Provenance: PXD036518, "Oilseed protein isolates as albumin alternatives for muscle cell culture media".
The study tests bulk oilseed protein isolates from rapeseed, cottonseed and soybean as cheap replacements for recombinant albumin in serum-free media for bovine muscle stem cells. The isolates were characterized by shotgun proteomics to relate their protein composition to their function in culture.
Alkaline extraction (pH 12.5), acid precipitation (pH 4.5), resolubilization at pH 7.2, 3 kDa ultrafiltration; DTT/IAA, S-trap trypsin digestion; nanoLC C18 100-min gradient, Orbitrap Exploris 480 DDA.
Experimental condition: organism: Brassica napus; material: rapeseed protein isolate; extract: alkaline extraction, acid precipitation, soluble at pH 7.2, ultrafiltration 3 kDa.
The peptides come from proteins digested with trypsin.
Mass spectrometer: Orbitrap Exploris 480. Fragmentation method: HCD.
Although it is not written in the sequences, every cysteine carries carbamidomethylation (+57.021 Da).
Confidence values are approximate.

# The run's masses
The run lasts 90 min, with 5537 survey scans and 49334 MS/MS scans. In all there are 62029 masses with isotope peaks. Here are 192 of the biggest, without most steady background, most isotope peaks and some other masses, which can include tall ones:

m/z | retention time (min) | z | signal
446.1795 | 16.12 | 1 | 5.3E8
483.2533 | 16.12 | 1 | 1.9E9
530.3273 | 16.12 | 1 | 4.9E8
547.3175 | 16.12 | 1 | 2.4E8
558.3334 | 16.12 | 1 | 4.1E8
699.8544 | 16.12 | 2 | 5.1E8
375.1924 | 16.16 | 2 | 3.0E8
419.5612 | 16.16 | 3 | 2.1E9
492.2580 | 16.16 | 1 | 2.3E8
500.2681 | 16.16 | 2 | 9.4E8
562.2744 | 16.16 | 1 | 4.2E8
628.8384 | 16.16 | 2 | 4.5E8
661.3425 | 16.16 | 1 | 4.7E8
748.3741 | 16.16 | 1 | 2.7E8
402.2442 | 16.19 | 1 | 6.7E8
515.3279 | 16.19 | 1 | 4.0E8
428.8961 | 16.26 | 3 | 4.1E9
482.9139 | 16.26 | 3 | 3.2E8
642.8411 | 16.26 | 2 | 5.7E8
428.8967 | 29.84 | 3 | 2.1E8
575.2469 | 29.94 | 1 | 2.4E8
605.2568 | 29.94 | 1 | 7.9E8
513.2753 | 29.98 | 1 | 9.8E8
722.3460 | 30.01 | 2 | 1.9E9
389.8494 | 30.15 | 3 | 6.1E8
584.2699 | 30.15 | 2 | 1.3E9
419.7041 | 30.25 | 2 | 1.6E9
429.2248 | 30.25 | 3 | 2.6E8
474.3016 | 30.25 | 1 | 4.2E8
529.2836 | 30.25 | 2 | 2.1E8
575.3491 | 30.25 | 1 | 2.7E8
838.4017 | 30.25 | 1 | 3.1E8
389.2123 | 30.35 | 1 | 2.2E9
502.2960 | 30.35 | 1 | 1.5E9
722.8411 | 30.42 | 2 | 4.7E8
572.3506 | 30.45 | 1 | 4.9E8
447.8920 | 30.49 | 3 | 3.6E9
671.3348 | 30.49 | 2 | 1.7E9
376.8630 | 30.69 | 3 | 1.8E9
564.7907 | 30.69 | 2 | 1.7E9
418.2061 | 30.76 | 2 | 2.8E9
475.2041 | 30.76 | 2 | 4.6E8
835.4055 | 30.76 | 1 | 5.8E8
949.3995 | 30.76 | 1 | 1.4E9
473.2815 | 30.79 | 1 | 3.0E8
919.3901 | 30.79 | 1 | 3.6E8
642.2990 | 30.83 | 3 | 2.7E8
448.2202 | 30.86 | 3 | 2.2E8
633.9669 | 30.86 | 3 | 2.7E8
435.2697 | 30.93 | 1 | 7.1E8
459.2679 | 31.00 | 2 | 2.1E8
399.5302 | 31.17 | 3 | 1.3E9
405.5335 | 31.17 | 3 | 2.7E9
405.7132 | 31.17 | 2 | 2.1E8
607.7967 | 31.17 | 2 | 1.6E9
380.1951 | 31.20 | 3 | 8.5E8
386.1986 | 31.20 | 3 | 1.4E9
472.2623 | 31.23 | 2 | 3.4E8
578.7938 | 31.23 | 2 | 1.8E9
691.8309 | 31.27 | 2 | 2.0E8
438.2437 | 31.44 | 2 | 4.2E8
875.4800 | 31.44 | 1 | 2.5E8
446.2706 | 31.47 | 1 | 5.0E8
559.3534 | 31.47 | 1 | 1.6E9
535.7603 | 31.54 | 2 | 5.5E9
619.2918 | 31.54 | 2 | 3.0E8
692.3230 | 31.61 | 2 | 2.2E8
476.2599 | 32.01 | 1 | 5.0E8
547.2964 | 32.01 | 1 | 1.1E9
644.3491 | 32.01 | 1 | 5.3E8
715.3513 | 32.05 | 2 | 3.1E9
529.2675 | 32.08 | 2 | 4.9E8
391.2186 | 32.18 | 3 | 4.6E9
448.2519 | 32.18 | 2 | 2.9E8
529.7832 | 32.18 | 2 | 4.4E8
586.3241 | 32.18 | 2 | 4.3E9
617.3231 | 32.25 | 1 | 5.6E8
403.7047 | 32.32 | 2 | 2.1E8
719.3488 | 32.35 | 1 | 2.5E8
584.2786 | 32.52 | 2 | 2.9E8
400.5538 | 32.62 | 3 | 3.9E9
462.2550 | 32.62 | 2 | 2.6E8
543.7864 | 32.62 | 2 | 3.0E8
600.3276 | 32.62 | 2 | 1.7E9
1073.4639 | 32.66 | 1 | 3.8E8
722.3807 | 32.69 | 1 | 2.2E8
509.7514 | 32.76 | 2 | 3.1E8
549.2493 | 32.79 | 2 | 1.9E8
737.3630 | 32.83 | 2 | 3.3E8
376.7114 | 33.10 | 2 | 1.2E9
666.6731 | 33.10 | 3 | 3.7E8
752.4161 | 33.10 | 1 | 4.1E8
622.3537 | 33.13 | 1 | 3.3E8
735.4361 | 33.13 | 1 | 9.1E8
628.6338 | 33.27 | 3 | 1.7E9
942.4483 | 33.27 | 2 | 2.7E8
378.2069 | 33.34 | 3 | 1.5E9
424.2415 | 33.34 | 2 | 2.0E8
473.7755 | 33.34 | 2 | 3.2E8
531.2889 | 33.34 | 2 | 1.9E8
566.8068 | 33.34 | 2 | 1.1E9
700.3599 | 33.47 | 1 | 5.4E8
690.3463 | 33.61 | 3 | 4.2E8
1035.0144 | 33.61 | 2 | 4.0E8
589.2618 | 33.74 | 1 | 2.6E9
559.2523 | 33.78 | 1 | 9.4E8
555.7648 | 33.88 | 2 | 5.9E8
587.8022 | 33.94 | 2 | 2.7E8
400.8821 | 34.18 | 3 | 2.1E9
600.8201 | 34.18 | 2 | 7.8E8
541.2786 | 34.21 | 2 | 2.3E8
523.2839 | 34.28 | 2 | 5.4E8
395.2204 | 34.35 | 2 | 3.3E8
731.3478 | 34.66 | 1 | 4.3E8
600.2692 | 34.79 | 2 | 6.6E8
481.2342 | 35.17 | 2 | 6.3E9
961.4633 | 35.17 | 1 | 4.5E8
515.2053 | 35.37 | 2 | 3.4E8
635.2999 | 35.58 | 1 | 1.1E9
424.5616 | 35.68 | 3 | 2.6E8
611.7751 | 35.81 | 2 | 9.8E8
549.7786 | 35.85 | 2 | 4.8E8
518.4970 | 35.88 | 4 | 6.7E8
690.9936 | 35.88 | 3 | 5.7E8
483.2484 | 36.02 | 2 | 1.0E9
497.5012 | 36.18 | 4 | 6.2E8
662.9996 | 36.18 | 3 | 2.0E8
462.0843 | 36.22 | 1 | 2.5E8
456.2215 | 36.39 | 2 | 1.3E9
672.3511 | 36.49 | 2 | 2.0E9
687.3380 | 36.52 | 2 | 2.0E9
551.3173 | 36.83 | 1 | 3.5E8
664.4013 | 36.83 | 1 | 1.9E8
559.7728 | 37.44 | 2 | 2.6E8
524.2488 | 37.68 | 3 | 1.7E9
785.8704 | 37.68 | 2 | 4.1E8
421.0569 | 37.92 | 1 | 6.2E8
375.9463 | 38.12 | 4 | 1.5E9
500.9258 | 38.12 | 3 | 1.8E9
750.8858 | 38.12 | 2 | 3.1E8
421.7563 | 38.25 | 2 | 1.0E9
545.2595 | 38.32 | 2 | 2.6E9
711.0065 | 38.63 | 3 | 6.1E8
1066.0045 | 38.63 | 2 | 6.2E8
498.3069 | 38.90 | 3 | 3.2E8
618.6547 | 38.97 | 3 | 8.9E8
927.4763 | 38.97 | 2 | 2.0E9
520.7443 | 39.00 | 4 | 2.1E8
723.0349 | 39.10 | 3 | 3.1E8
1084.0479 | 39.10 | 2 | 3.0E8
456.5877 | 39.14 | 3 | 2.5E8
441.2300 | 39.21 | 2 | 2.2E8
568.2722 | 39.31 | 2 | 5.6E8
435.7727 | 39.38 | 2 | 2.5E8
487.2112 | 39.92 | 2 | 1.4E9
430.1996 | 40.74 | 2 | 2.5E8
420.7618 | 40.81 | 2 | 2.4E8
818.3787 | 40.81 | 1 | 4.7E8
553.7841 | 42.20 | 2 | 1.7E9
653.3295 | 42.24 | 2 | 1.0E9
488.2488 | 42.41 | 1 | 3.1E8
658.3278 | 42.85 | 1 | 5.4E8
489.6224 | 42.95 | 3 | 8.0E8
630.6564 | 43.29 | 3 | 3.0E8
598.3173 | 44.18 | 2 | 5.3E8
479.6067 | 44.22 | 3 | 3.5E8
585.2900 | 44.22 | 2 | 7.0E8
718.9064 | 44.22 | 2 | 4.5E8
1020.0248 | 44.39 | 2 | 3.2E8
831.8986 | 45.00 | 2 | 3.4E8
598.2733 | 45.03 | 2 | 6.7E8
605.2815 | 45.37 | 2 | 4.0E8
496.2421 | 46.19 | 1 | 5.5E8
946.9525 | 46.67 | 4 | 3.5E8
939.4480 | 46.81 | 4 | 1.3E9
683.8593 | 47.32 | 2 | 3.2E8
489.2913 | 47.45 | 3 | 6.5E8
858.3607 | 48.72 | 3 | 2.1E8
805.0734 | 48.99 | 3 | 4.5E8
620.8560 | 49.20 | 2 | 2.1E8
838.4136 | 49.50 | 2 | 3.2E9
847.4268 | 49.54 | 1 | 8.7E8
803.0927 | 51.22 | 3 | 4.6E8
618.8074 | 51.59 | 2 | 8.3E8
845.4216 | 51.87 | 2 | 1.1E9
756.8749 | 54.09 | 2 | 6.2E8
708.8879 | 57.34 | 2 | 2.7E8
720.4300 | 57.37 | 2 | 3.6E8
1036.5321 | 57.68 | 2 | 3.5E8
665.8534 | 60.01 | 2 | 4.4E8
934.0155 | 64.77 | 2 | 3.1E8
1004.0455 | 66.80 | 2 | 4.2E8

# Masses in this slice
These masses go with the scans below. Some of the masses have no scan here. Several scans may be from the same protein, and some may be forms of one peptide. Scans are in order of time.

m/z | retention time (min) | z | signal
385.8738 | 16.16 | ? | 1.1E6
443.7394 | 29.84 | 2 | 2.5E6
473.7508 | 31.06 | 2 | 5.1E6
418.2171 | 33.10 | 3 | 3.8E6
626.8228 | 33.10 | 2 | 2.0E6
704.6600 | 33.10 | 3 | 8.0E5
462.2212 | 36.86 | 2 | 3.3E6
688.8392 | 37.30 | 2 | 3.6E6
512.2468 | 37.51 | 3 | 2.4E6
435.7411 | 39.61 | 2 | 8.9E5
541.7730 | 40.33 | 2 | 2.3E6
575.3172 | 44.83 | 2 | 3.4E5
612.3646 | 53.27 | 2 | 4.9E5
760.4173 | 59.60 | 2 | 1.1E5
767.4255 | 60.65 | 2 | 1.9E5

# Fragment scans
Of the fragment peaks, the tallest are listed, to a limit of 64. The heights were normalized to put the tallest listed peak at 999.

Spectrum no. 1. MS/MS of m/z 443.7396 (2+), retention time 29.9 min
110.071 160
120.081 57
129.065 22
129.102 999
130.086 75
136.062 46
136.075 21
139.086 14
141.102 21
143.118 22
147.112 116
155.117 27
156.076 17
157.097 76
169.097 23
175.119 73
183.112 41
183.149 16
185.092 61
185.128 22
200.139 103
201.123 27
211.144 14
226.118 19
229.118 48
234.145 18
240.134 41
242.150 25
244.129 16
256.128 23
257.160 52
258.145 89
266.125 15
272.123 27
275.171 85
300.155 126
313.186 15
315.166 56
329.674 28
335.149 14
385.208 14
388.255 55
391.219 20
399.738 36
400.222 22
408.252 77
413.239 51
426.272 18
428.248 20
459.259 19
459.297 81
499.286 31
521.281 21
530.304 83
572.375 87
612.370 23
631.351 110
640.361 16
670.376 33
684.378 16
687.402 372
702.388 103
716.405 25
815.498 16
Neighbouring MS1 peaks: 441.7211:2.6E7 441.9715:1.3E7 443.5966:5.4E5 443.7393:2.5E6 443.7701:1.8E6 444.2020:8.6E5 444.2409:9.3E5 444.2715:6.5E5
Peptide: SPATAGVQR, 90%
Assignments:
110.071 160 none
120.081 57 none
129.065 22 none
129.102 999 none
130.086 75 none
136.062 46 none
136.075 21 none
139.086 14 none
141.102 21 none
143.118 22 none
147.112 116 none
155.117 27 none
156.076 17 none
157.097 76 a2
169.097 23 none
175.119 73 y1
183.112 41 none
183.149 16 none
185.092 61 b2
185.128 22 none
200.139 103 none
201.123 27 none
211.144 14 none
226.118 19 none
229.118 48 none
234.145 18 none
240.134 41 none
242.150 25 none
244.129 16 none
256.128 23 b3
257.160 52 none
258.145 89 none
266.125 15 none
272.123 27 none
275.171 85 none
300.155 126 none
313.186 15 none
315.166 56 none
329.674 28 none
335.149 14 none
385.208 14 none
388.255 55 none
391.219 20 y8-H2O++
399.738 36 none
400.222 22 y8++
408.252 77 none
413.239 51 none
426.272 18 none
428.248 20 none
459.259 19 none
459.297 81 none
499.286 31 none
521.281 21 none
530.304 83 y5
572.375 87 none
612.370 23 none
631.351 110 y6
640.361 16 none
670.376 33 none
684.378 16 y7-H2O
687.402 372 none
702.388 103 y7
716.405 25 none
815.498 16 none
Likely interfering peptide: AKDLALQK, charge 2, m/z 443.77; its peaks: 147.11 y1 | 200.14 b2 | 275.17 y2 | 315.17 b3 | 388.26 y3 | 428.25 b4 | 499.29 b5 | 572.38 y5 | 612.37 b6 | 687.40 y6 | 815.50 y7

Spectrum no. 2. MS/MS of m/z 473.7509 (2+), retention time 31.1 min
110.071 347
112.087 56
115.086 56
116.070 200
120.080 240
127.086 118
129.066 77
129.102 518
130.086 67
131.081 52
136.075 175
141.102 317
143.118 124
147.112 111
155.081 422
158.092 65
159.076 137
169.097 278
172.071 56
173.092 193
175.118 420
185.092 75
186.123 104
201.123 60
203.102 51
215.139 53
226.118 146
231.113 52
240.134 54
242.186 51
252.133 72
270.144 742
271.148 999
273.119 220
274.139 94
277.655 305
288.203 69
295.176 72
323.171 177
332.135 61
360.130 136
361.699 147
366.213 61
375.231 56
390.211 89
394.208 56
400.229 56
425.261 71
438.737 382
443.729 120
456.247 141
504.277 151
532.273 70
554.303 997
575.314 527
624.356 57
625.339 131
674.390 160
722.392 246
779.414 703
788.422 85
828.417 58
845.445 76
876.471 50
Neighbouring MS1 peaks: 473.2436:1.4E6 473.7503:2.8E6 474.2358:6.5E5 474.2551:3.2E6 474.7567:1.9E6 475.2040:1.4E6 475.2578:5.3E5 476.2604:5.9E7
Peptide: TGNVAETVR, 99%
Assignments:
110.071 347 none
112.087 56 imm(R-NH3)
115.086 56 none
116.070 200 none
120.080 240 none
127.086 118 none
129.066 77 none
129.102 518 none
130.086 67 none
131.081 52 a2
136.075 175 none
141.102 317 none
143.118 124 none
147.112 111 none
155.081 422 none
158.092 65 y1-NH3
159.076 137 b2
169.097 278 none
172.071 56 none
173.092 193 none
175.118 420 y1
185.092 75 none
186.123 104 none
201.123 60 none
203.102 51 none
215.139 53 none
226.118 146 none
231.113 52 none
240.134 54 none
242.186 51 none
252.133 72 none
270.144 742 none
271.148 999 none
273.119 220 b3
274.139 94 none
277.655 305 none
288.203 69 none
295.176 72 none
323.171 177 none
332.135 61 none
360.130 136 none
361.699 147 none
366.213 61 none
375.231 56 y3
390.211 89 none
394.208 56 none
400.229 56 none
425.261 71 none
438.737 382 none
443.729 120 none
456.247 141 none
504.277 151 y4
532.273 70 none
554.303 997 none
575.314 527 y5
624.356 57 none
625.339 131 none
674.390 160 none
722.392 246 none
779.414 703 none
788.422 85 y7
828.417 58 y8-NH3
845.445 76 y8
876.471 50 none

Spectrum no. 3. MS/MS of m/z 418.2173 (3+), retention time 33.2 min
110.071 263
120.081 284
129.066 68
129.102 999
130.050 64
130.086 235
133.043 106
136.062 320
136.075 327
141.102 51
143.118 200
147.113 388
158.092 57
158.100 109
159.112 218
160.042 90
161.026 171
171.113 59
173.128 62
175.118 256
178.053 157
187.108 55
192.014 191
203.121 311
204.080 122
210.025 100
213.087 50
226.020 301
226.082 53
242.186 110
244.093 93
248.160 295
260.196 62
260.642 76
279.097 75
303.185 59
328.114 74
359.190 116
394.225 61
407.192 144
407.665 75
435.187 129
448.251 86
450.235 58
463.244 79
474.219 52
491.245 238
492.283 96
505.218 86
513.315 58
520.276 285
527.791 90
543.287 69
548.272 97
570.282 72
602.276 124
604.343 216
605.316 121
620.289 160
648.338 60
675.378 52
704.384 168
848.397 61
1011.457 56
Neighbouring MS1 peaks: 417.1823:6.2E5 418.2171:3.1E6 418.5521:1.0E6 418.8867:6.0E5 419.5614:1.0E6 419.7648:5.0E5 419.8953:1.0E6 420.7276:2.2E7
Peptide: IKYDIENETK, 99%
Assignments:
110.071 263 none
120.081 284 none
129.066 68 none
129.102 999 y1-H2O
130.050 64 none
130.086 235 y1-NH3
133.043 106 none
136.062 320 none
136.075 327 imm(Y)
141.102 51 none
143.118 200 none
147.113 388 y1
158.092 57 none
158.100 109 none
159.112 218 none
160.042 90 none
161.026 171 none
171.113 59 none
173.128 62 none
175.118 256 none
178.053 157 none
187.108 55 none
192.014 191 none
203.121 311 none
204.080 122 none
210.025 100 none
213.087 50 none
226.020 301 none
226.082 53 none
242.186 110 b2
244.093 93 none
248.160 295 y2
260.196 62 none
260.642 76 b4++
279.097 75 none
303.185 59 none
328.114 74 none
359.190 116 y3-H2O
394.225 61 none
407.192 144 int KYD
407.665 75 none
435.187 129 none
448.251 86 none
450.235 58 none
463.244 79 none
474.219 52 y4-NH3
491.245 238 y4
492.283 96 a4
505.218 86 none
513.315 58 none
520.276 285 b4
527.791 90 none
543.287 69 none
548.272 97 none
570.282 72 y9++
602.276 124 y5-H2O
604.343 216 none
605.316 121 none
620.289 160 y5
648.338 60 none
675.378 52 none
704.384 168 none
848.397 61 y7
1011.457 56 y8

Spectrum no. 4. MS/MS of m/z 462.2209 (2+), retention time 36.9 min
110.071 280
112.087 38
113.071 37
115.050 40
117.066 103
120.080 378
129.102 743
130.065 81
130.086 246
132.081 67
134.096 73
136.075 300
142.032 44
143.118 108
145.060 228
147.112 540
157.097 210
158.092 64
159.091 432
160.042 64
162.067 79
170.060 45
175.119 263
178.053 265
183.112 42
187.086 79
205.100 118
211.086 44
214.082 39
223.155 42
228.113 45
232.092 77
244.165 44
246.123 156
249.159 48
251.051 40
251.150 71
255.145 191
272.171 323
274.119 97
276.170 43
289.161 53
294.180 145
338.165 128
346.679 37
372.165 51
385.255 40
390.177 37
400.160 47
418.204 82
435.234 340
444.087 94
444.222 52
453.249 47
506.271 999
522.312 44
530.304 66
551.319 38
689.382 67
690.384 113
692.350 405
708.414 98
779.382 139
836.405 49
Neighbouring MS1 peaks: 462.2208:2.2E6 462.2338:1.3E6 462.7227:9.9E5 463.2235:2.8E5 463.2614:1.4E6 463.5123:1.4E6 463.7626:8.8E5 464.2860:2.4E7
Peptide: SGSWAYPR, 99%
Assignments:
110.071 280 none
112.087 38 imm(R-NH3)
113.071 37 none
115.050 40 none
117.066 103 a2
120.080 378 none
129.102 743 none
130.065 81 none
130.086 246 none
132.081 67 none
134.096 73 none
136.075 300 imm(Y)
142.032 44 none
143.118 108 none
145.060 228 b2
147.112 540 none
157.097 210 none
158.092 64 y1-NH3
159.091 432 imm(W)
160.042 64 none
162.067 79 none
170.060 45 none
175.119 263 y1
178.053 265 none
183.112 42 none
187.086 79 none
205.100 118 none
211.086 44 none
214.082 39 b3-H2O
223.155 42 none
228.113 45 none
232.092 77 b3
244.165 44 none
246.123 156 int SW-CO
249.159 48 none
251.051 40 none
251.150 71 none
255.145 191 y2-NH3
272.171 323 y2
274.119 97 int SW
276.170 43 none
289.161 53 none
294.180 145 none
338.165 128 y5-NH3++
346.679 37 y5++
372.165 51 none
385.255 40 none
390.177 37 none
400.160 47 b4-H2O
418.204 82 y3-NH3
435.234 340 y3
444.087 94 none
444.222 52 none
453.249 47 none
506.271 999 y4
522.312 44 none
530.304 66 none
551.319 38 none
689.382 67 none
690.384 113 none
692.350 405 y5
708.414 98 none
779.382 139 y6
836.405 49 y7

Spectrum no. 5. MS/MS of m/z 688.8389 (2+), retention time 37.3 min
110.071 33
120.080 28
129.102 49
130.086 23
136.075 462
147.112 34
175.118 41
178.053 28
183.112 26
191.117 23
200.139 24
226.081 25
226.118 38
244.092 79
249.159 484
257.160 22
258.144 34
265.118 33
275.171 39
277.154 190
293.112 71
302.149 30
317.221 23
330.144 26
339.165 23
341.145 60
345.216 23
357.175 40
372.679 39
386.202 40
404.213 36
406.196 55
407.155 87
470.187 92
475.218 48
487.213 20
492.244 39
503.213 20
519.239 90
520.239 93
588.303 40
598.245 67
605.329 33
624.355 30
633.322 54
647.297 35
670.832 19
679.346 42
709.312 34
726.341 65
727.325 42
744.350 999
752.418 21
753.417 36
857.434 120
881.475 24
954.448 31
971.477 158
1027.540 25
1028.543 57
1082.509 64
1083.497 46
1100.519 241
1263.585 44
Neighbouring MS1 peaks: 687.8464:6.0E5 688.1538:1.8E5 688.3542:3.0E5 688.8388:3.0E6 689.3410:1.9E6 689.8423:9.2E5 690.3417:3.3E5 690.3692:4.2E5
Peptide: LYENLPQDEQK, 99%
Assignments:
110.071 33 none
120.080 28 none
129.102 49 y1-H2O
130.086 23 y1-NH3
136.075 462 imm(Y)
147.112 34 y1
175.118 41 none
178.053 28 none
183.112 26 none
191.117 23 none
200.139 24 none
226.081 25 int EN-H2O
226.118 38 int PQ
244.092 79 int EN
249.159 484 a2
257.160 22 y2-H2O
258.144 34 y2-NH3
265.118 33 int YE-CO
275.171 39 y2
277.154 190 b2
293.112 71 int YE
302.149 30 none
317.221 23 none
330.144 26 none
339.165 23 int ENL-H2O
341.145 60 int PQD
345.216 23 none
357.175 40 int ENL
372.679 39 y6++
386.202 40 y3-H2O
404.213 36 y3
406.196 55 b3
407.155 87 int YEN
470.187 92 int PQDE
475.218 48 none
487.213 20 none
492.244 39 a4
503.213 20 b4-NH3
519.239 90 y4
520.239 93 b4
588.303 40 none
598.245 67 int PQDEQ
605.329 33 a5
624.355 30 none
633.322 54 b5
647.297 35 y5
670.832 19 none
679.346 42 none
709.312 34 none
726.341 65 y6-H2O
727.325 42 y6-NH3
744.350 999 y6
752.418 21 none
753.417 36 none
857.434 120 y7
881.475 24 none
954.448 31 y8-NH3
971.477 158 y8
1027.540 25 none
1028.543 57 none
1082.509 64 y9-H2O
1083.497 46 y9-NH3
1100.519 241 y9
1263.585 44 y10

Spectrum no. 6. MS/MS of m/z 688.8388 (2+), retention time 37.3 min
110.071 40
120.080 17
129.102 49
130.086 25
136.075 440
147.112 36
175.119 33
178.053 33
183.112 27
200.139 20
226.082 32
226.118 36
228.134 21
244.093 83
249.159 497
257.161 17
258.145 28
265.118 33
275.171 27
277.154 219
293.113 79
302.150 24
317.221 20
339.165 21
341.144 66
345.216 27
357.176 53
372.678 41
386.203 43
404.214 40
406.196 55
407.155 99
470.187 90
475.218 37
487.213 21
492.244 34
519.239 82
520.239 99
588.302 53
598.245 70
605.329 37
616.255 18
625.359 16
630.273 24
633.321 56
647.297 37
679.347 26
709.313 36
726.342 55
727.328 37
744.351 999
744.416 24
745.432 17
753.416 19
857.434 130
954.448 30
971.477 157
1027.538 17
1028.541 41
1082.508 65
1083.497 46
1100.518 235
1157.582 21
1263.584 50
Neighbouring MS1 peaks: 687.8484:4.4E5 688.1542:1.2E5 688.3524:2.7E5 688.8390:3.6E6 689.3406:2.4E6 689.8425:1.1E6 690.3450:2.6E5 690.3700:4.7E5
The same precursor as scan 5 and at about the same time. The peaks in common include that scan's y4, y5, y6, y6++, y7, y8, y9 and y10.
Peptide: LYENLPQDEQK, 99%
Assignments:
110.071 40 none
120.080 17 none
129.102 49 y1-H2O
130.086 25 y1-NH3
136.075 440 imm(Y)
147.112 36 y1
175.119 33 none
178.053 33 none
183.112 27 none
200.139 20 int NL-CO
226.082 32 int EN-H2O
226.118 36 int PQ
228.134 21 int NL
244.093 83 int EN
249.159 497 a2
257.161 17 y2-H2O
258.145 28 y2-NH3
265.118 33 int YE-CO
275.171 27 y2
277.154 219 b2
293.113 79 int YE
302.150 24 none
317.221 20 none
339.165 21 int ENL-H2O
341.144 66 int PQD
345.216 27 none
357.176 53 int ENL
372.678 41 y6++
386.203 43 y3-H2O
404.214 40 y3
406.196 55 b3
407.155 99 int YEN
470.187 90 int PQDE
475.218 37 none
487.213 21 none
492.244 34 a4
519.239 82 y4
520.239 99 b4
588.302 53 none
598.245 70 int PQDEQ
605.329 37 a5
616.255 18 none
625.359 16 none
630.273 24 y5-NH3
633.321 56 b5
647.297 37 y5
679.347 26 none
709.313 36 none
726.342 55 y6-H2O
727.328 37 y6-NH3
744.351 999 y6
744.416 24 none
745.432 17 none
753.416 19 none
857.434 130 y7
954.448 30 y8-NH3
971.477 157 y8
1027.538 17 none
1028.541 41 none
1082.508 65 y9-H2O
1083.497 46 y9-NH3
1100.518 235 y9
1157.582 21 none
1263.584 50 y10

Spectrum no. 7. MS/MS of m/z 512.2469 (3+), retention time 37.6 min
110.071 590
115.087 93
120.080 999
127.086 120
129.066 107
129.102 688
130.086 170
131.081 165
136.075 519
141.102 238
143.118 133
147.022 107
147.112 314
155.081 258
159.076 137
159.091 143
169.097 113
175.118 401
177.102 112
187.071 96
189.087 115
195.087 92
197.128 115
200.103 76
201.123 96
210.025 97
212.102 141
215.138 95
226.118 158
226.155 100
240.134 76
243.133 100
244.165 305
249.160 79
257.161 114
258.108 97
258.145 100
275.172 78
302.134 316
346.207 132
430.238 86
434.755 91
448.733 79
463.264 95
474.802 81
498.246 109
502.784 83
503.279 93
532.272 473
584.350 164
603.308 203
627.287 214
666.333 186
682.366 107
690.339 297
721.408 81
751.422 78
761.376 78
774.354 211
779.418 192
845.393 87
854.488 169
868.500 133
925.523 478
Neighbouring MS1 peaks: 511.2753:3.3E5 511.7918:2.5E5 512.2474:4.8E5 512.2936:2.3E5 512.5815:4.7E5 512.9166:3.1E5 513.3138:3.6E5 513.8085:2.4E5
Peptide: GFGHVEFASAGEAQK, 99%
Assignments:
110.071 590 imm(H)
115.087 93 none
120.080 999 imm(F)
127.086 120 none
129.066 107 none
129.102 688 y1-H2O
130.086 170 y1-NH3
131.081 165 none
136.075 519 none
141.102 238 none
143.118 133 none
147.022 107 none
147.112 314 y1
155.081 258 none
159.076 137 none
159.091 143 none
169.097 113 none
175.118 401 none
177.102 112 a2
187.071 96 none
189.087 115 none
195.087 92 none
197.128 115 none
200.103 76 none
201.123 96 none
210.025 97 none
212.102 141 none
215.138 95 none
226.118 158 none
226.155 100 none
240.134 76 none
243.133 100 none
244.165 305 none
249.160 79 none
257.161 114 y2-H2O
258.108 97 int AGE
258.145 100 y2-NH3
275.172 78 y2
302.134 316 none
346.207 132 y3
430.238 86 none
434.755 91 none
448.733 79 none
463.264 95 none
474.802 81 none
498.246 109 b5
502.784 83 none
503.279 93 none
532.272 473 y5
584.350 164 none
603.308 203 y6
627.287 214 b6
666.333 186 none
682.366 107 none
690.339 297 y7
721.408 81 none
751.422 78 none
761.376 78 y8
774.354 211 b7
779.418 192 none
845.393 87 b8
854.488 169 none
868.500 133 none
925.523 478 none

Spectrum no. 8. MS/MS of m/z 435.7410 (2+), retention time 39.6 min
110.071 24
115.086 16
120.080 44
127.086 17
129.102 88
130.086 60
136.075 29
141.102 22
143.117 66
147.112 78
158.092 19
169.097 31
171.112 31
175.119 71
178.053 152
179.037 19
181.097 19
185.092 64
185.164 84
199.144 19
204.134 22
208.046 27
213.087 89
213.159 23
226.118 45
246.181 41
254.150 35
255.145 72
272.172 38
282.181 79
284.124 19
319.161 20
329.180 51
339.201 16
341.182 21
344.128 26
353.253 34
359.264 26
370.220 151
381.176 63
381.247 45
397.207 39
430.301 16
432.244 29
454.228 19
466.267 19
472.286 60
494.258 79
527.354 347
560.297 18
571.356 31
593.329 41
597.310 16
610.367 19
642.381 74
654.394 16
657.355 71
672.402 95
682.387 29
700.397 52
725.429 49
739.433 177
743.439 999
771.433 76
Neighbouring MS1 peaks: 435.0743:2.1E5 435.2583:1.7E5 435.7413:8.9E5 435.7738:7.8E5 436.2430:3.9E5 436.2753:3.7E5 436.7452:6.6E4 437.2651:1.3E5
Peptide: MPDPALVK, 99%
Assignments:
110.071 24 none
115.086 16 none
120.080 44 none
127.086 17 none
129.102 88 y1-H2O
130.086 60 y1-NH3
136.075 29 none
141.102 22 none
143.117 66 none
147.112 78 y1
158.092 19 none
169.097 31 none
171.112 31 none
175.119 71 none
178.053 152 none
179.037 19 none
181.097 19 none
185.092 64 none
185.164 84 none
199.144 19 none
204.134 22 none
208.046 27 none
213.087 89 none
213.159 23 none
226.118 45 none
246.181 41 y2
254.150 35 none
255.145 72 none
272.172 38 none
282.181 79 int PAL
284.124 19 int DPA
319.161 20 none
329.180 51 none
339.201 16 none
341.182 21 none
344.128 26 b3
353.253 34 none
359.264 26 y3
370.220 151 y7++
381.176 63 int PDPA
381.247 45 int PALV
397.207 39 int DPAL
430.301 16 y4
432.244 29 none
454.228 19 none
466.267 19 none
472.286 60 none
494.258 79 int PDPAL
527.354 347 y5
560.297 18 none
571.356 31 none
593.329 41 int PDPALV
597.310 16 none
610.367 19 none
642.381 74 y6
654.394 16 none
657.355 71 none
672.402 95 none
682.387 29 none
700.397 52 none
725.429 49 none
739.433 177 y7
743.439 999 none
771.433 76 none

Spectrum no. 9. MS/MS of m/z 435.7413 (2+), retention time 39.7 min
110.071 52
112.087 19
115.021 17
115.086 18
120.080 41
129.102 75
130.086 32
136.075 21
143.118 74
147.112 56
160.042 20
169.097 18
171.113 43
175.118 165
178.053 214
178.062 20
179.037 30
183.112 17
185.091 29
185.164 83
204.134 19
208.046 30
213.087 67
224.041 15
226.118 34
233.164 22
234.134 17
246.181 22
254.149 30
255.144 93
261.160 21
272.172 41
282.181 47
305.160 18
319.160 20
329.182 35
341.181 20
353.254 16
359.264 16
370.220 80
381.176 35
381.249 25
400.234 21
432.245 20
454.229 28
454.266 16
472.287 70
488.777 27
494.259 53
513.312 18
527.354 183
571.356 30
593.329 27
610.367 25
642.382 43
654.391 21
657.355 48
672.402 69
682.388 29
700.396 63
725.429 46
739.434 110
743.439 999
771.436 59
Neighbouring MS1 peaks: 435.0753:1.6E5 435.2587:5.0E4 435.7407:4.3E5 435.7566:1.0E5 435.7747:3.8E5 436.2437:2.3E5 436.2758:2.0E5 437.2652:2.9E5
The same precursor as scan 8 and at about the same time. Shared peaks include that scan's y1, y2, y3, y5, y6, y7 and y7++.
Peptide: MPDPALVK, 90%
Assignments:
110.071 52 none
112.087 19 none
115.021 17 none
115.086 18 none
120.080 41 none
129.102 75 y1-H2O
130.086 32 y1-NH3
136.075 21 none
143.118 74 none
147.112 56 y1
160.042 20 none
169.097 18 none
171.113 43 none
175.118 165 none
178.053 214 none
178.062 20 none
179.037 30 none
183.112 17 none
185.091 29 none
185.164 83 none
204.134 19 none
208.046 30 none
213.087 67 none
224.041 15 none
226.118 34 none
233.164 22 none
234.134 17 none
246.181 22 y2
254.149 30 none
255.144 93 none
261.160 21 none
272.172 41 none
282.181 47 none
305.160 18 none
319.160 20 none
329.182 35 none
341.181 20 none
353.254 16 none
359.264 16 y3
370.220 80 y7++
381.176 35 none
381.249 25 none
400.234 21 none
432.245 20 none
454.229 28 none
454.266 16 none
472.287 70 none
488.777 27 none
494.259 53 none
513.312 18 none
527.354 183 y5
571.356 30 none
593.329 27 none
610.367 25 none
642.382 43 y6
654.391 21 none
657.355 48 none
672.402 69 none
682.388 29 none
700.396 63 none
725.429 46 none
739.434 110 y7
743.439 999 none
771.436 59 none

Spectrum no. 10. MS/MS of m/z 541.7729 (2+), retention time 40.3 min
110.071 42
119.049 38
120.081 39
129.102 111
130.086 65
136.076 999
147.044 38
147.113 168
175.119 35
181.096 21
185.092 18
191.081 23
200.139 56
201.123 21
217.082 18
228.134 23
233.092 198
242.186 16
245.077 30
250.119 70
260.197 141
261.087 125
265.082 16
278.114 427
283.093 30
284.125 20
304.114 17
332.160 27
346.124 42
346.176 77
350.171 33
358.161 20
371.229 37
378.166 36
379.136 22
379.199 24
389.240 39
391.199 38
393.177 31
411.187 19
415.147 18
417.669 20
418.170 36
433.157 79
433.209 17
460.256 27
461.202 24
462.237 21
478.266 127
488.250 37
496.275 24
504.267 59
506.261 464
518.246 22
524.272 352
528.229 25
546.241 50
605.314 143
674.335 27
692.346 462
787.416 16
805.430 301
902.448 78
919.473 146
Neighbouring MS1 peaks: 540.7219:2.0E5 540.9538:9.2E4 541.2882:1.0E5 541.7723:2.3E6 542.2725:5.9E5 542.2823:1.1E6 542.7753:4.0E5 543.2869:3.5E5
Peptide: YNISTDELK, 99%
Assignments:
110.071 42 none
119.049 38 none
120.081 39 none
129.102 111 y1-H2O
130.086 65 y1-NH3
136.076 999 imm(Y)
147.044 38 none
147.113 168 y1
175.119 35 none
181.096 21 none
185.092 18 none
191.081 23 none
200.139 56 int NI-CO
201.123 21 int IS
217.082 18 int TD
228.134 23 int NI
233.092 198 none
242.186 16 y2-H2O
245.077 30 int DE
250.119 70 a2
260.197 141 y2
261.087 125 b2-NH3
265.082 16 none
278.114 427 b2
283.093 30 none
284.125 20 none
304.114 17 int STD
332.160 27 none
346.124 42 int TDE
346.176 77 none
350.171 33 none
358.161 20 int DEL
371.229 37 y3-H2O
378.166 36 none
379.136 22 none
379.199 24 none
389.240 39 y3
391.199 38 b3
393.177 31 none
411.187 19 none
415.147 18 none
417.669 20 none
418.170 36 none
433.157 79 int STDE
433.209 17 none
460.256 27 none
461.202 24 b4-NH3
462.237 21 none
478.266 127 none
488.250 37 none
496.275 24 none
504.267 59 y4
506.261 464 none
518.246 22 none
524.272 352 none
528.229 25 none
546.241 50 none
605.314 143 y5
674.335 27 y6-H2O
692.346 462 y6
787.416 16 y7-H2O
805.430 301 y7
902.448 78 y8-NH3
919.473 146 y8

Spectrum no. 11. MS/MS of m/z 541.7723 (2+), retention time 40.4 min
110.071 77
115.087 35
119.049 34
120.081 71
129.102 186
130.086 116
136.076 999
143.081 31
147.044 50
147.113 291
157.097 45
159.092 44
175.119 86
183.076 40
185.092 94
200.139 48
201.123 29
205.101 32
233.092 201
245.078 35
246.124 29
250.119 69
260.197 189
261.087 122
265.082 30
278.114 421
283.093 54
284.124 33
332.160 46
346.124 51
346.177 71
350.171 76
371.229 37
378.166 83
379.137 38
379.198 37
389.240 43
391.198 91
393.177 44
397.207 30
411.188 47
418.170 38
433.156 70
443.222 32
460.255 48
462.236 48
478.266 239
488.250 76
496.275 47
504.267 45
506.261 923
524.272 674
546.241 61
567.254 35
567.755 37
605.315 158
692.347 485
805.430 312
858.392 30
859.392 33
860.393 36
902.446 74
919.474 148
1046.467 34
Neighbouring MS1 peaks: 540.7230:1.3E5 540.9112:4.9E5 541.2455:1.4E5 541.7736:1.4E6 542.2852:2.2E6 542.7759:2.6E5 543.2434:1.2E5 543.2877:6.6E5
Same precursor as scan 10 and at about the same time. The peaks in common include scan 10's y1, y2, y3, y4, y5, y6, y7 and y8.
Peptide: YNISTDELK, 99%
Assignments:
110.071 77 none
115.087 35 none
119.049 34 none
120.081 71 none
129.102 186 y1-H2O
130.086 116 y1-NH3
136.076 999 imm(Y)
143.081 31 none
147.044 50 none
147.113 291 y1
157.097 45 none
159.092 44 none
175.119 86 none
183.076 40 none
185.092 94 none
200.139 48 none
201.123 29 int IS
205.101 32 none
233.092 201 none
245.078 35 int DE
246.124 29 none
250.119 69 a2
260.197 189 y2
261.087 122 b2-NH3
265.082 30 none
278.114 421 b2
283.093 54 none
284.124 33 none
332.160 46 none
346.124 51 int TDE
346.177 71 none
350.171 76 none
371.229 37 y3-H2O
378.166 83 none
379.137 38 none
379.198 37 none
389.240 43 y3
391.198 91 b3
393.177 44 none
397.207 30 none
411.188 47 none
418.170 38 none
433.156 70 int STDE
443.222 32 none
460.255 48 none
462.236 48 none
478.266 239 none
488.250 76 none
496.275 47 none
504.267 45 y4
506.261 923 none
524.272 674 none
546.241 61 none
567.254 35 none
567.755 37 none
605.315 158 y5
692.347 485 y6
805.430 312 y7
858.392 30 none
859.392 33 none
860.393 36 none
902.446 74 y8-NH3
919.474 148 y8
1046.467 34 none

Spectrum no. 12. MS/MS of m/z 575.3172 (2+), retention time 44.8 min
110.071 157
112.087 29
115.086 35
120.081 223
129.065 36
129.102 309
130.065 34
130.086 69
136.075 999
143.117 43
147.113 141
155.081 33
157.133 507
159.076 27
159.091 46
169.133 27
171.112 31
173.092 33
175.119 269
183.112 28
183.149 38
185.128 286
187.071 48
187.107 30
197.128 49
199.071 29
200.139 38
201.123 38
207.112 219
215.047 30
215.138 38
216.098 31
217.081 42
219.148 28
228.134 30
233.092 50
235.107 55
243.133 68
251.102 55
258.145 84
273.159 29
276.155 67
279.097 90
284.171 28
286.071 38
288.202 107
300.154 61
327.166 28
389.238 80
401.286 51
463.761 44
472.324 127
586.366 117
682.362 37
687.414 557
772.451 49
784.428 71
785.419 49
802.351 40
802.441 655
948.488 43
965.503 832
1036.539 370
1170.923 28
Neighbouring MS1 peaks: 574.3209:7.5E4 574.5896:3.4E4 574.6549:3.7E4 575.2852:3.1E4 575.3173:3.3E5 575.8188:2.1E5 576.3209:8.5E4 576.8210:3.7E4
Peptide: LAYDTNAIIR, 99%
Assignments:
110.071 157 none
112.087 29 imm(R-NH3)
115.086 35 none
120.081 223 none
129.065 36 none
129.102 309 none
130.065 34 none
130.086 69 none
136.075 999 imm(Y)
143.117 43 none
147.113 141 none
155.081 33 none
157.133 507 a2
159.076 27 none
159.091 46 none
169.133 27 none
171.112 31 none
173.092 33 none
175.119 269 y1
183.112 28 none
183.149 38 none
185.128 286 b2
187.071 48 none
187.107 30 none
197.128 49 none
199.071 29 int DT-H2O
200.139 38 none
201.123 38 none
207.112 219 int AY-CO
215.047 30 none
215.138 38 none
216.098 31 int TN
217.081 42 int DT
219.148 28 none
228.134 30 none
233.092 50 none
235.107 55 int AY
243.133 68 none
251.102 55 int YD-CO
258.145 84 none
273.159 29 none
276.155 67 none
279.097 90 int YD
284.171 28 none
286.071 38 none
288.202 107 y2
300.154 61 none
327.166 28 none
389.238 80 none
401.286 51 y3
463.761 44 none
472.324 127 y4
586.366 117 y5
682.362 37 none
687.414 557 y6
772.451 49 none
784.428 71 y7-H2O
785.419 49 y7-NH3
802.351 40 none
802.441 655 y7
948.488 43 none
965.503 832 y8
1036.539 370 y9
1170.923 28 none

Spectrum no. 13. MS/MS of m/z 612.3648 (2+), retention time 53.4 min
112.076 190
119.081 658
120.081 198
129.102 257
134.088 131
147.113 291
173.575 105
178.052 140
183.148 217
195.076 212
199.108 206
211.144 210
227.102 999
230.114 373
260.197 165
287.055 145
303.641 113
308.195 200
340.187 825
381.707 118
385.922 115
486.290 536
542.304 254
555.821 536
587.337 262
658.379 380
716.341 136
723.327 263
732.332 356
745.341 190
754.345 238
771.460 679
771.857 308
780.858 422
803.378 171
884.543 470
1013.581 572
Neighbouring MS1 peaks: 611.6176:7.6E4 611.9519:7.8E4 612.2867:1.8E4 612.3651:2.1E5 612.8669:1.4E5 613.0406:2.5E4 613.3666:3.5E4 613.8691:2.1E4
Peptide: LPEILATPELK, 99%
Assignments:
112.076 190 none
119.081 658 none
120.081 198 none
129.102 257 y1-H2O
134.088 131 none
147.113 291 y1
173.575 105 none
178.052 140 none
183.148 217 a2
195.076 212 none
199.108 206 int TP
211.144 210 b2
227.102 999 int PE
230.114 373 none
260.197 165 y2
287.055 145 none
303.641 113 none
308.195 200 none
340.187 825 b3
381.707 118 none
385.922 115 none
486.290 536 y4
542.304 254 none
555.821 536 y10++
587.337 262 y5
658.379 380 y6
716.341 136 none
723.327 263 none
732.332 356 none
745.341 190 none
754.345 238 none
771.460 679 y7
771.857 308 none
780.858 422 none
803.378 171 none
884.543 470 y8
1013.581 572 y9

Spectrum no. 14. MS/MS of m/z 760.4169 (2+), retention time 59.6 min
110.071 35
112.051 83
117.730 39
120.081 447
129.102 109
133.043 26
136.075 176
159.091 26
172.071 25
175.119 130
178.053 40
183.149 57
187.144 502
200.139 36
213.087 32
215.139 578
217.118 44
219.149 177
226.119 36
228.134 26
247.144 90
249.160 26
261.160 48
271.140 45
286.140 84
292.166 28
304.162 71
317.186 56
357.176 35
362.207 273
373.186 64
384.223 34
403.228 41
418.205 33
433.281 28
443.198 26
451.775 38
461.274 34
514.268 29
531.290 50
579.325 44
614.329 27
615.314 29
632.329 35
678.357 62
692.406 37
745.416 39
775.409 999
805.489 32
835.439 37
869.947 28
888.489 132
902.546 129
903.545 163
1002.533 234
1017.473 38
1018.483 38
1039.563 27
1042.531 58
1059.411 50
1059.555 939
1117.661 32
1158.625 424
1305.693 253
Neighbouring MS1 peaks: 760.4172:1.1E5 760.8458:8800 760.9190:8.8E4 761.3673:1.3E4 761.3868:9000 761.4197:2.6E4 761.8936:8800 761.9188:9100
Peptide: TLFVGNLPFQVER, 99%
Assignments:
110.071 35 none
112.051 83 none
117.730 39 none
120.081 447 imm(F)
129.102 109 none
133.043 26 none
136.075 176 none
159.091 26 none
172.071 25 int GN
175.119 130 y1
178.053 40 none
183.149 57 none
187.144 502 a2
200.139 36 int NL-CO
213.087 32 none
215.139 578 b2
217.118 44 none
219.149 177 int FV-CO
226.119 36 none
228.134 26 int NL
247.144 90 int FV
249.160 26 none
261.160 48 int LF
271.140 45 int VGN
286.140 84 none
292.166 28 none
304.162 71 y2
317.186 56 none
357.176 35 int QVE
362.207 273 b3
373.186 64 int PFQ
384.223 34 int VGNL
403.228 41 y3
418.205 33 int FVGN
433.281 28 a4
443.198 26 none
451.775 38 none
461.274 34 b4
514.268 29 y4-NH3
531.290 50 y4
579.325 44 none
614.329 27 b6-H2O
615.314 29 b6-NH3
632.329 35 none
678.357 62 y5
692.406 37 none
745.416 39 b7
775.409 999 y6
805.489 32 none
835.439 37 none
869.947 28 none
888.489 132 y7
902.546 129 none
903.545 163 none
1002.533 234 y8
1017.473 38 none
1018.483 38 none
1039.563 27 none
1042.531 58 y9-NH3
1059.411 50 none
1059.555 939 y9
1117.661 32 none
1158.625 424 y10
1305.693 253 y11

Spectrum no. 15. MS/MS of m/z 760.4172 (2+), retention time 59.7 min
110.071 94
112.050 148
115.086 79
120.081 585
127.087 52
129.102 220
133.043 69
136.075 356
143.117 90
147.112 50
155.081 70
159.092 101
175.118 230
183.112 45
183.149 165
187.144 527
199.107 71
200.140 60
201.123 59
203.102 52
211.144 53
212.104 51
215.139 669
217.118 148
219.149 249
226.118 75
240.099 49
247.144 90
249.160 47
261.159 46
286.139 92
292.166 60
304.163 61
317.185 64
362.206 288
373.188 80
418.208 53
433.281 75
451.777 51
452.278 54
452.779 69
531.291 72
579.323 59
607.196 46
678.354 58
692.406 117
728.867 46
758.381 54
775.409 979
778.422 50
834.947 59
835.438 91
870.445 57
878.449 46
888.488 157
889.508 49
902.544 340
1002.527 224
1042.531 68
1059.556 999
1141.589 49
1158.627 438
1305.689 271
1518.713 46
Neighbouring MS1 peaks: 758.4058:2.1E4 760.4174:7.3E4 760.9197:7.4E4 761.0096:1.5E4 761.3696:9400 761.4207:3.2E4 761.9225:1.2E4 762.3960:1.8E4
The same precursor as scan 14 and at about the same time. Recurring here: scan 14's y4, y5, y6, y7, y8, y9, y10 and y11.
Peptide: TLFVGNLPFQVER, 99%
Assignments:
110.071 94 none
112.050 148 none
115.086 79 none
120.081 585 imm(F)
127.087 52 none
129.102 220 none
133.043 69 none
136.075 356 none
143.117 90 none
147.112 50 none
155.081 70 none
159.092 101 none
175.118 230 y1
183.112 45 none
183.149 165 int LP-CO
187.144 527 a2
199.107 71 none
200.140 60 none
201.123 59 none
203.102 52 none
211.144 53 int LP
212.104 51 none
215.139 669 b2
217.118 148 none
219.149 249 int FV-CO
226.118 75 none
240.099 49 none
247.144 90 int FV
249.160 47 none
261.159 46 int LF
286.139 92 none
292.166 60 none
304.163 61 y2
317.185 64 none
362.206 288 b3
373.188 80 int PFQ
418.208 53 int FVGN
433.281 75 none
451.777 51 none
452.278 54 none
452.779 69 none
531.291 72 y4
579.323 59 none
607.196 46 none
678.354 58 y5
692.406 117 none
728.867 46 none
758.381 54 y6-NH3
775.409 979 y6
778.422 50 none
834.947 59 none
835.438 91 none
870.445 57 none
878.449 46 none
888.488 157 y7
889.508 49 none
902.544 340 none
1002.527 224 y8
1042.531 68 y9-NH3
1059.556 999 y9
1141.589 49 y10-NH3
1158.627 438 y10
1305.689 271 y11
1518.713 46 none

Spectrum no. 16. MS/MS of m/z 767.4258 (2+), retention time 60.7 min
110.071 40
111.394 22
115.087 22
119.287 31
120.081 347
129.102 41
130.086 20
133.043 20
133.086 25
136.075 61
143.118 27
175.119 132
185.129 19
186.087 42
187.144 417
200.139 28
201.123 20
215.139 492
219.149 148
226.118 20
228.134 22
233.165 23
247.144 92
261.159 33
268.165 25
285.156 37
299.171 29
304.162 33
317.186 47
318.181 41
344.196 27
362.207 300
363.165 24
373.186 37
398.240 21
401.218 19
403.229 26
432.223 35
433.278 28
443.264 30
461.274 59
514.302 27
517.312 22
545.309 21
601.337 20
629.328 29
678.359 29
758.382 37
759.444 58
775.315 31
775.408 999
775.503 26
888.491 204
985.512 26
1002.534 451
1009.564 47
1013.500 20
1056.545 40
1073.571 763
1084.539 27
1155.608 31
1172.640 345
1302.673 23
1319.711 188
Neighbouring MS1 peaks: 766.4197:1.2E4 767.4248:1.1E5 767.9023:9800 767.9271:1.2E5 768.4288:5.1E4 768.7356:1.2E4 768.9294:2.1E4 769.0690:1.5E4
Peptide: TLFVANLPFQVER, 99%
Assignments:
110.071 40 none
111.394 22 none
115.087 22 none
119.287 31 none
120.081 347 imm(F)
129.102 41 none
130.086 20 none
133.043 20 none
133.086 25 none
136.075 61 none
143.118 27 none
175.119 132 y1
185.129 19 none
186.087 42 int AN
187.144 417 a2
200.139 28 int NL-CO
201.123 20 none
215.139 492 b2
219.149 148 int FV-CO
226.118 20 none
228.134 22 int NL
233.165 23 int LF-CO
247.144 92 int FV
261.159 33 int LF
268.165 25 none
285.156 37 int VAN
299.171 29 int ANL
304.162 33 y2
317.186 47 none
318.181 41 int FVA
344.196 27 b3-H2O
362.207 300 b3
363.165 24 none
373.186 37 int PFQ
398.240 21 int VANL
401.218 19 none
403.229 26 y3
432.223 35 int FVAN
433.278 28 a4
443.264 30 b4-H2O
461.274 59 b4
514.302 27 b5-H2O
517.312 22 none
545.309 21 none
601.337 20 none
629.328 29 b6-NH3
678.359 29 y5
758.382 37 y6-NH3
759.444 58 b7
775.315 31 none
775.408 999 y6
775.503 26 none
888.491 204 y7
985.512 26 y8-NH3
1002.534 451 y8
1009.564 47 none
1013.500 20 none
1056.545 40 y9-NH3
1073.571 763 y9
1084.539 27 none
1155.608 31 y10-NH3
1172.640 345 y10
1302.673 23 y11-NH3
1319.711 188 y11

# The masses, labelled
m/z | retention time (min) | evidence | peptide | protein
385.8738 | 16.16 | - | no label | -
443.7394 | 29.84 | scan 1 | SPATAGVQR | PdxS/SNZ N-terminal domain-containing protein (A0ABQ8BI22)
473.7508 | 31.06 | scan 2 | TGNVAETVR | PdxS/SNZ N-terminal domain-containing protein (A0ABQ8BI22)
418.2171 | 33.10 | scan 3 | IKYDIENETK | ATP synthase 24 kDa subunit, mitochondrial (A0ABQ8C715)
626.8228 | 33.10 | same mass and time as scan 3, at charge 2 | IKYDIENETK | ATP synthase 24 kDa subunit, mitochondrial (A0ABQ8C715)
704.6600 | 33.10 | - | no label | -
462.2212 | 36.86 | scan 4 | SGSWAYPR | BnaA09g26710D protein (A0A078GIL7)
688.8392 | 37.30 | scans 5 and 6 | LYENLPQDEQK | BnaA09g26710D protein (A0A078GIL7)
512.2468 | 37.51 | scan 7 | GFGHVEFASAGEAQK | indole-3-pyruvate monooxygenase (A0A816S046)
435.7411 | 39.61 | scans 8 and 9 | MPDPALVK | PdxS/SNZ N-terminal domain-containing protein (A0ABQ8BI22)
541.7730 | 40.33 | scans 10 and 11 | YNISTDELK | BnaA09g26710D protein (A0A078GIL7)
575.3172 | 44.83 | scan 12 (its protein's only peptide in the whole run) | LAYDTNAIIR | transaldolase (A0A078GUB1) (rests on one peptide)
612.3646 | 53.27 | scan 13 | LPEILATPELK | BnaA09g26710D protein (A0A078GIL7)
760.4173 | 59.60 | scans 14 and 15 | TLFVGNLPFQVER | indole-3-pyruvate monooxygenase (A0A816S046)
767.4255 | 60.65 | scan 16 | TLFVANLPFQVER | a variant or close relative of indole-3-pyruvate monooxygenase (A0A816S046)

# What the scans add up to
- Scans 1, 2, 8 and 9: 3 peptides of PdxS/SNZ N-terminal domain-containing protein (HID58_043978, A0ABQ8BI22). These scans cover residues 71-87 and 174-182 of its 404 residues.
- Scans 4, 5, 6, 10, 11 and 13: 4 peptides of BnaA09g26710D protein (BnaA09g26710D, A0A078GIL7). These scans cover residues 96-106, 117-135 and 183-191 of its 233 residues.
- Scans 7, 14, 15 and 16: 3 peptides of indole-3-pyruvate monooxygenase (DARMORV10_A06P04130.1, A0A816S046) or of its close relatives.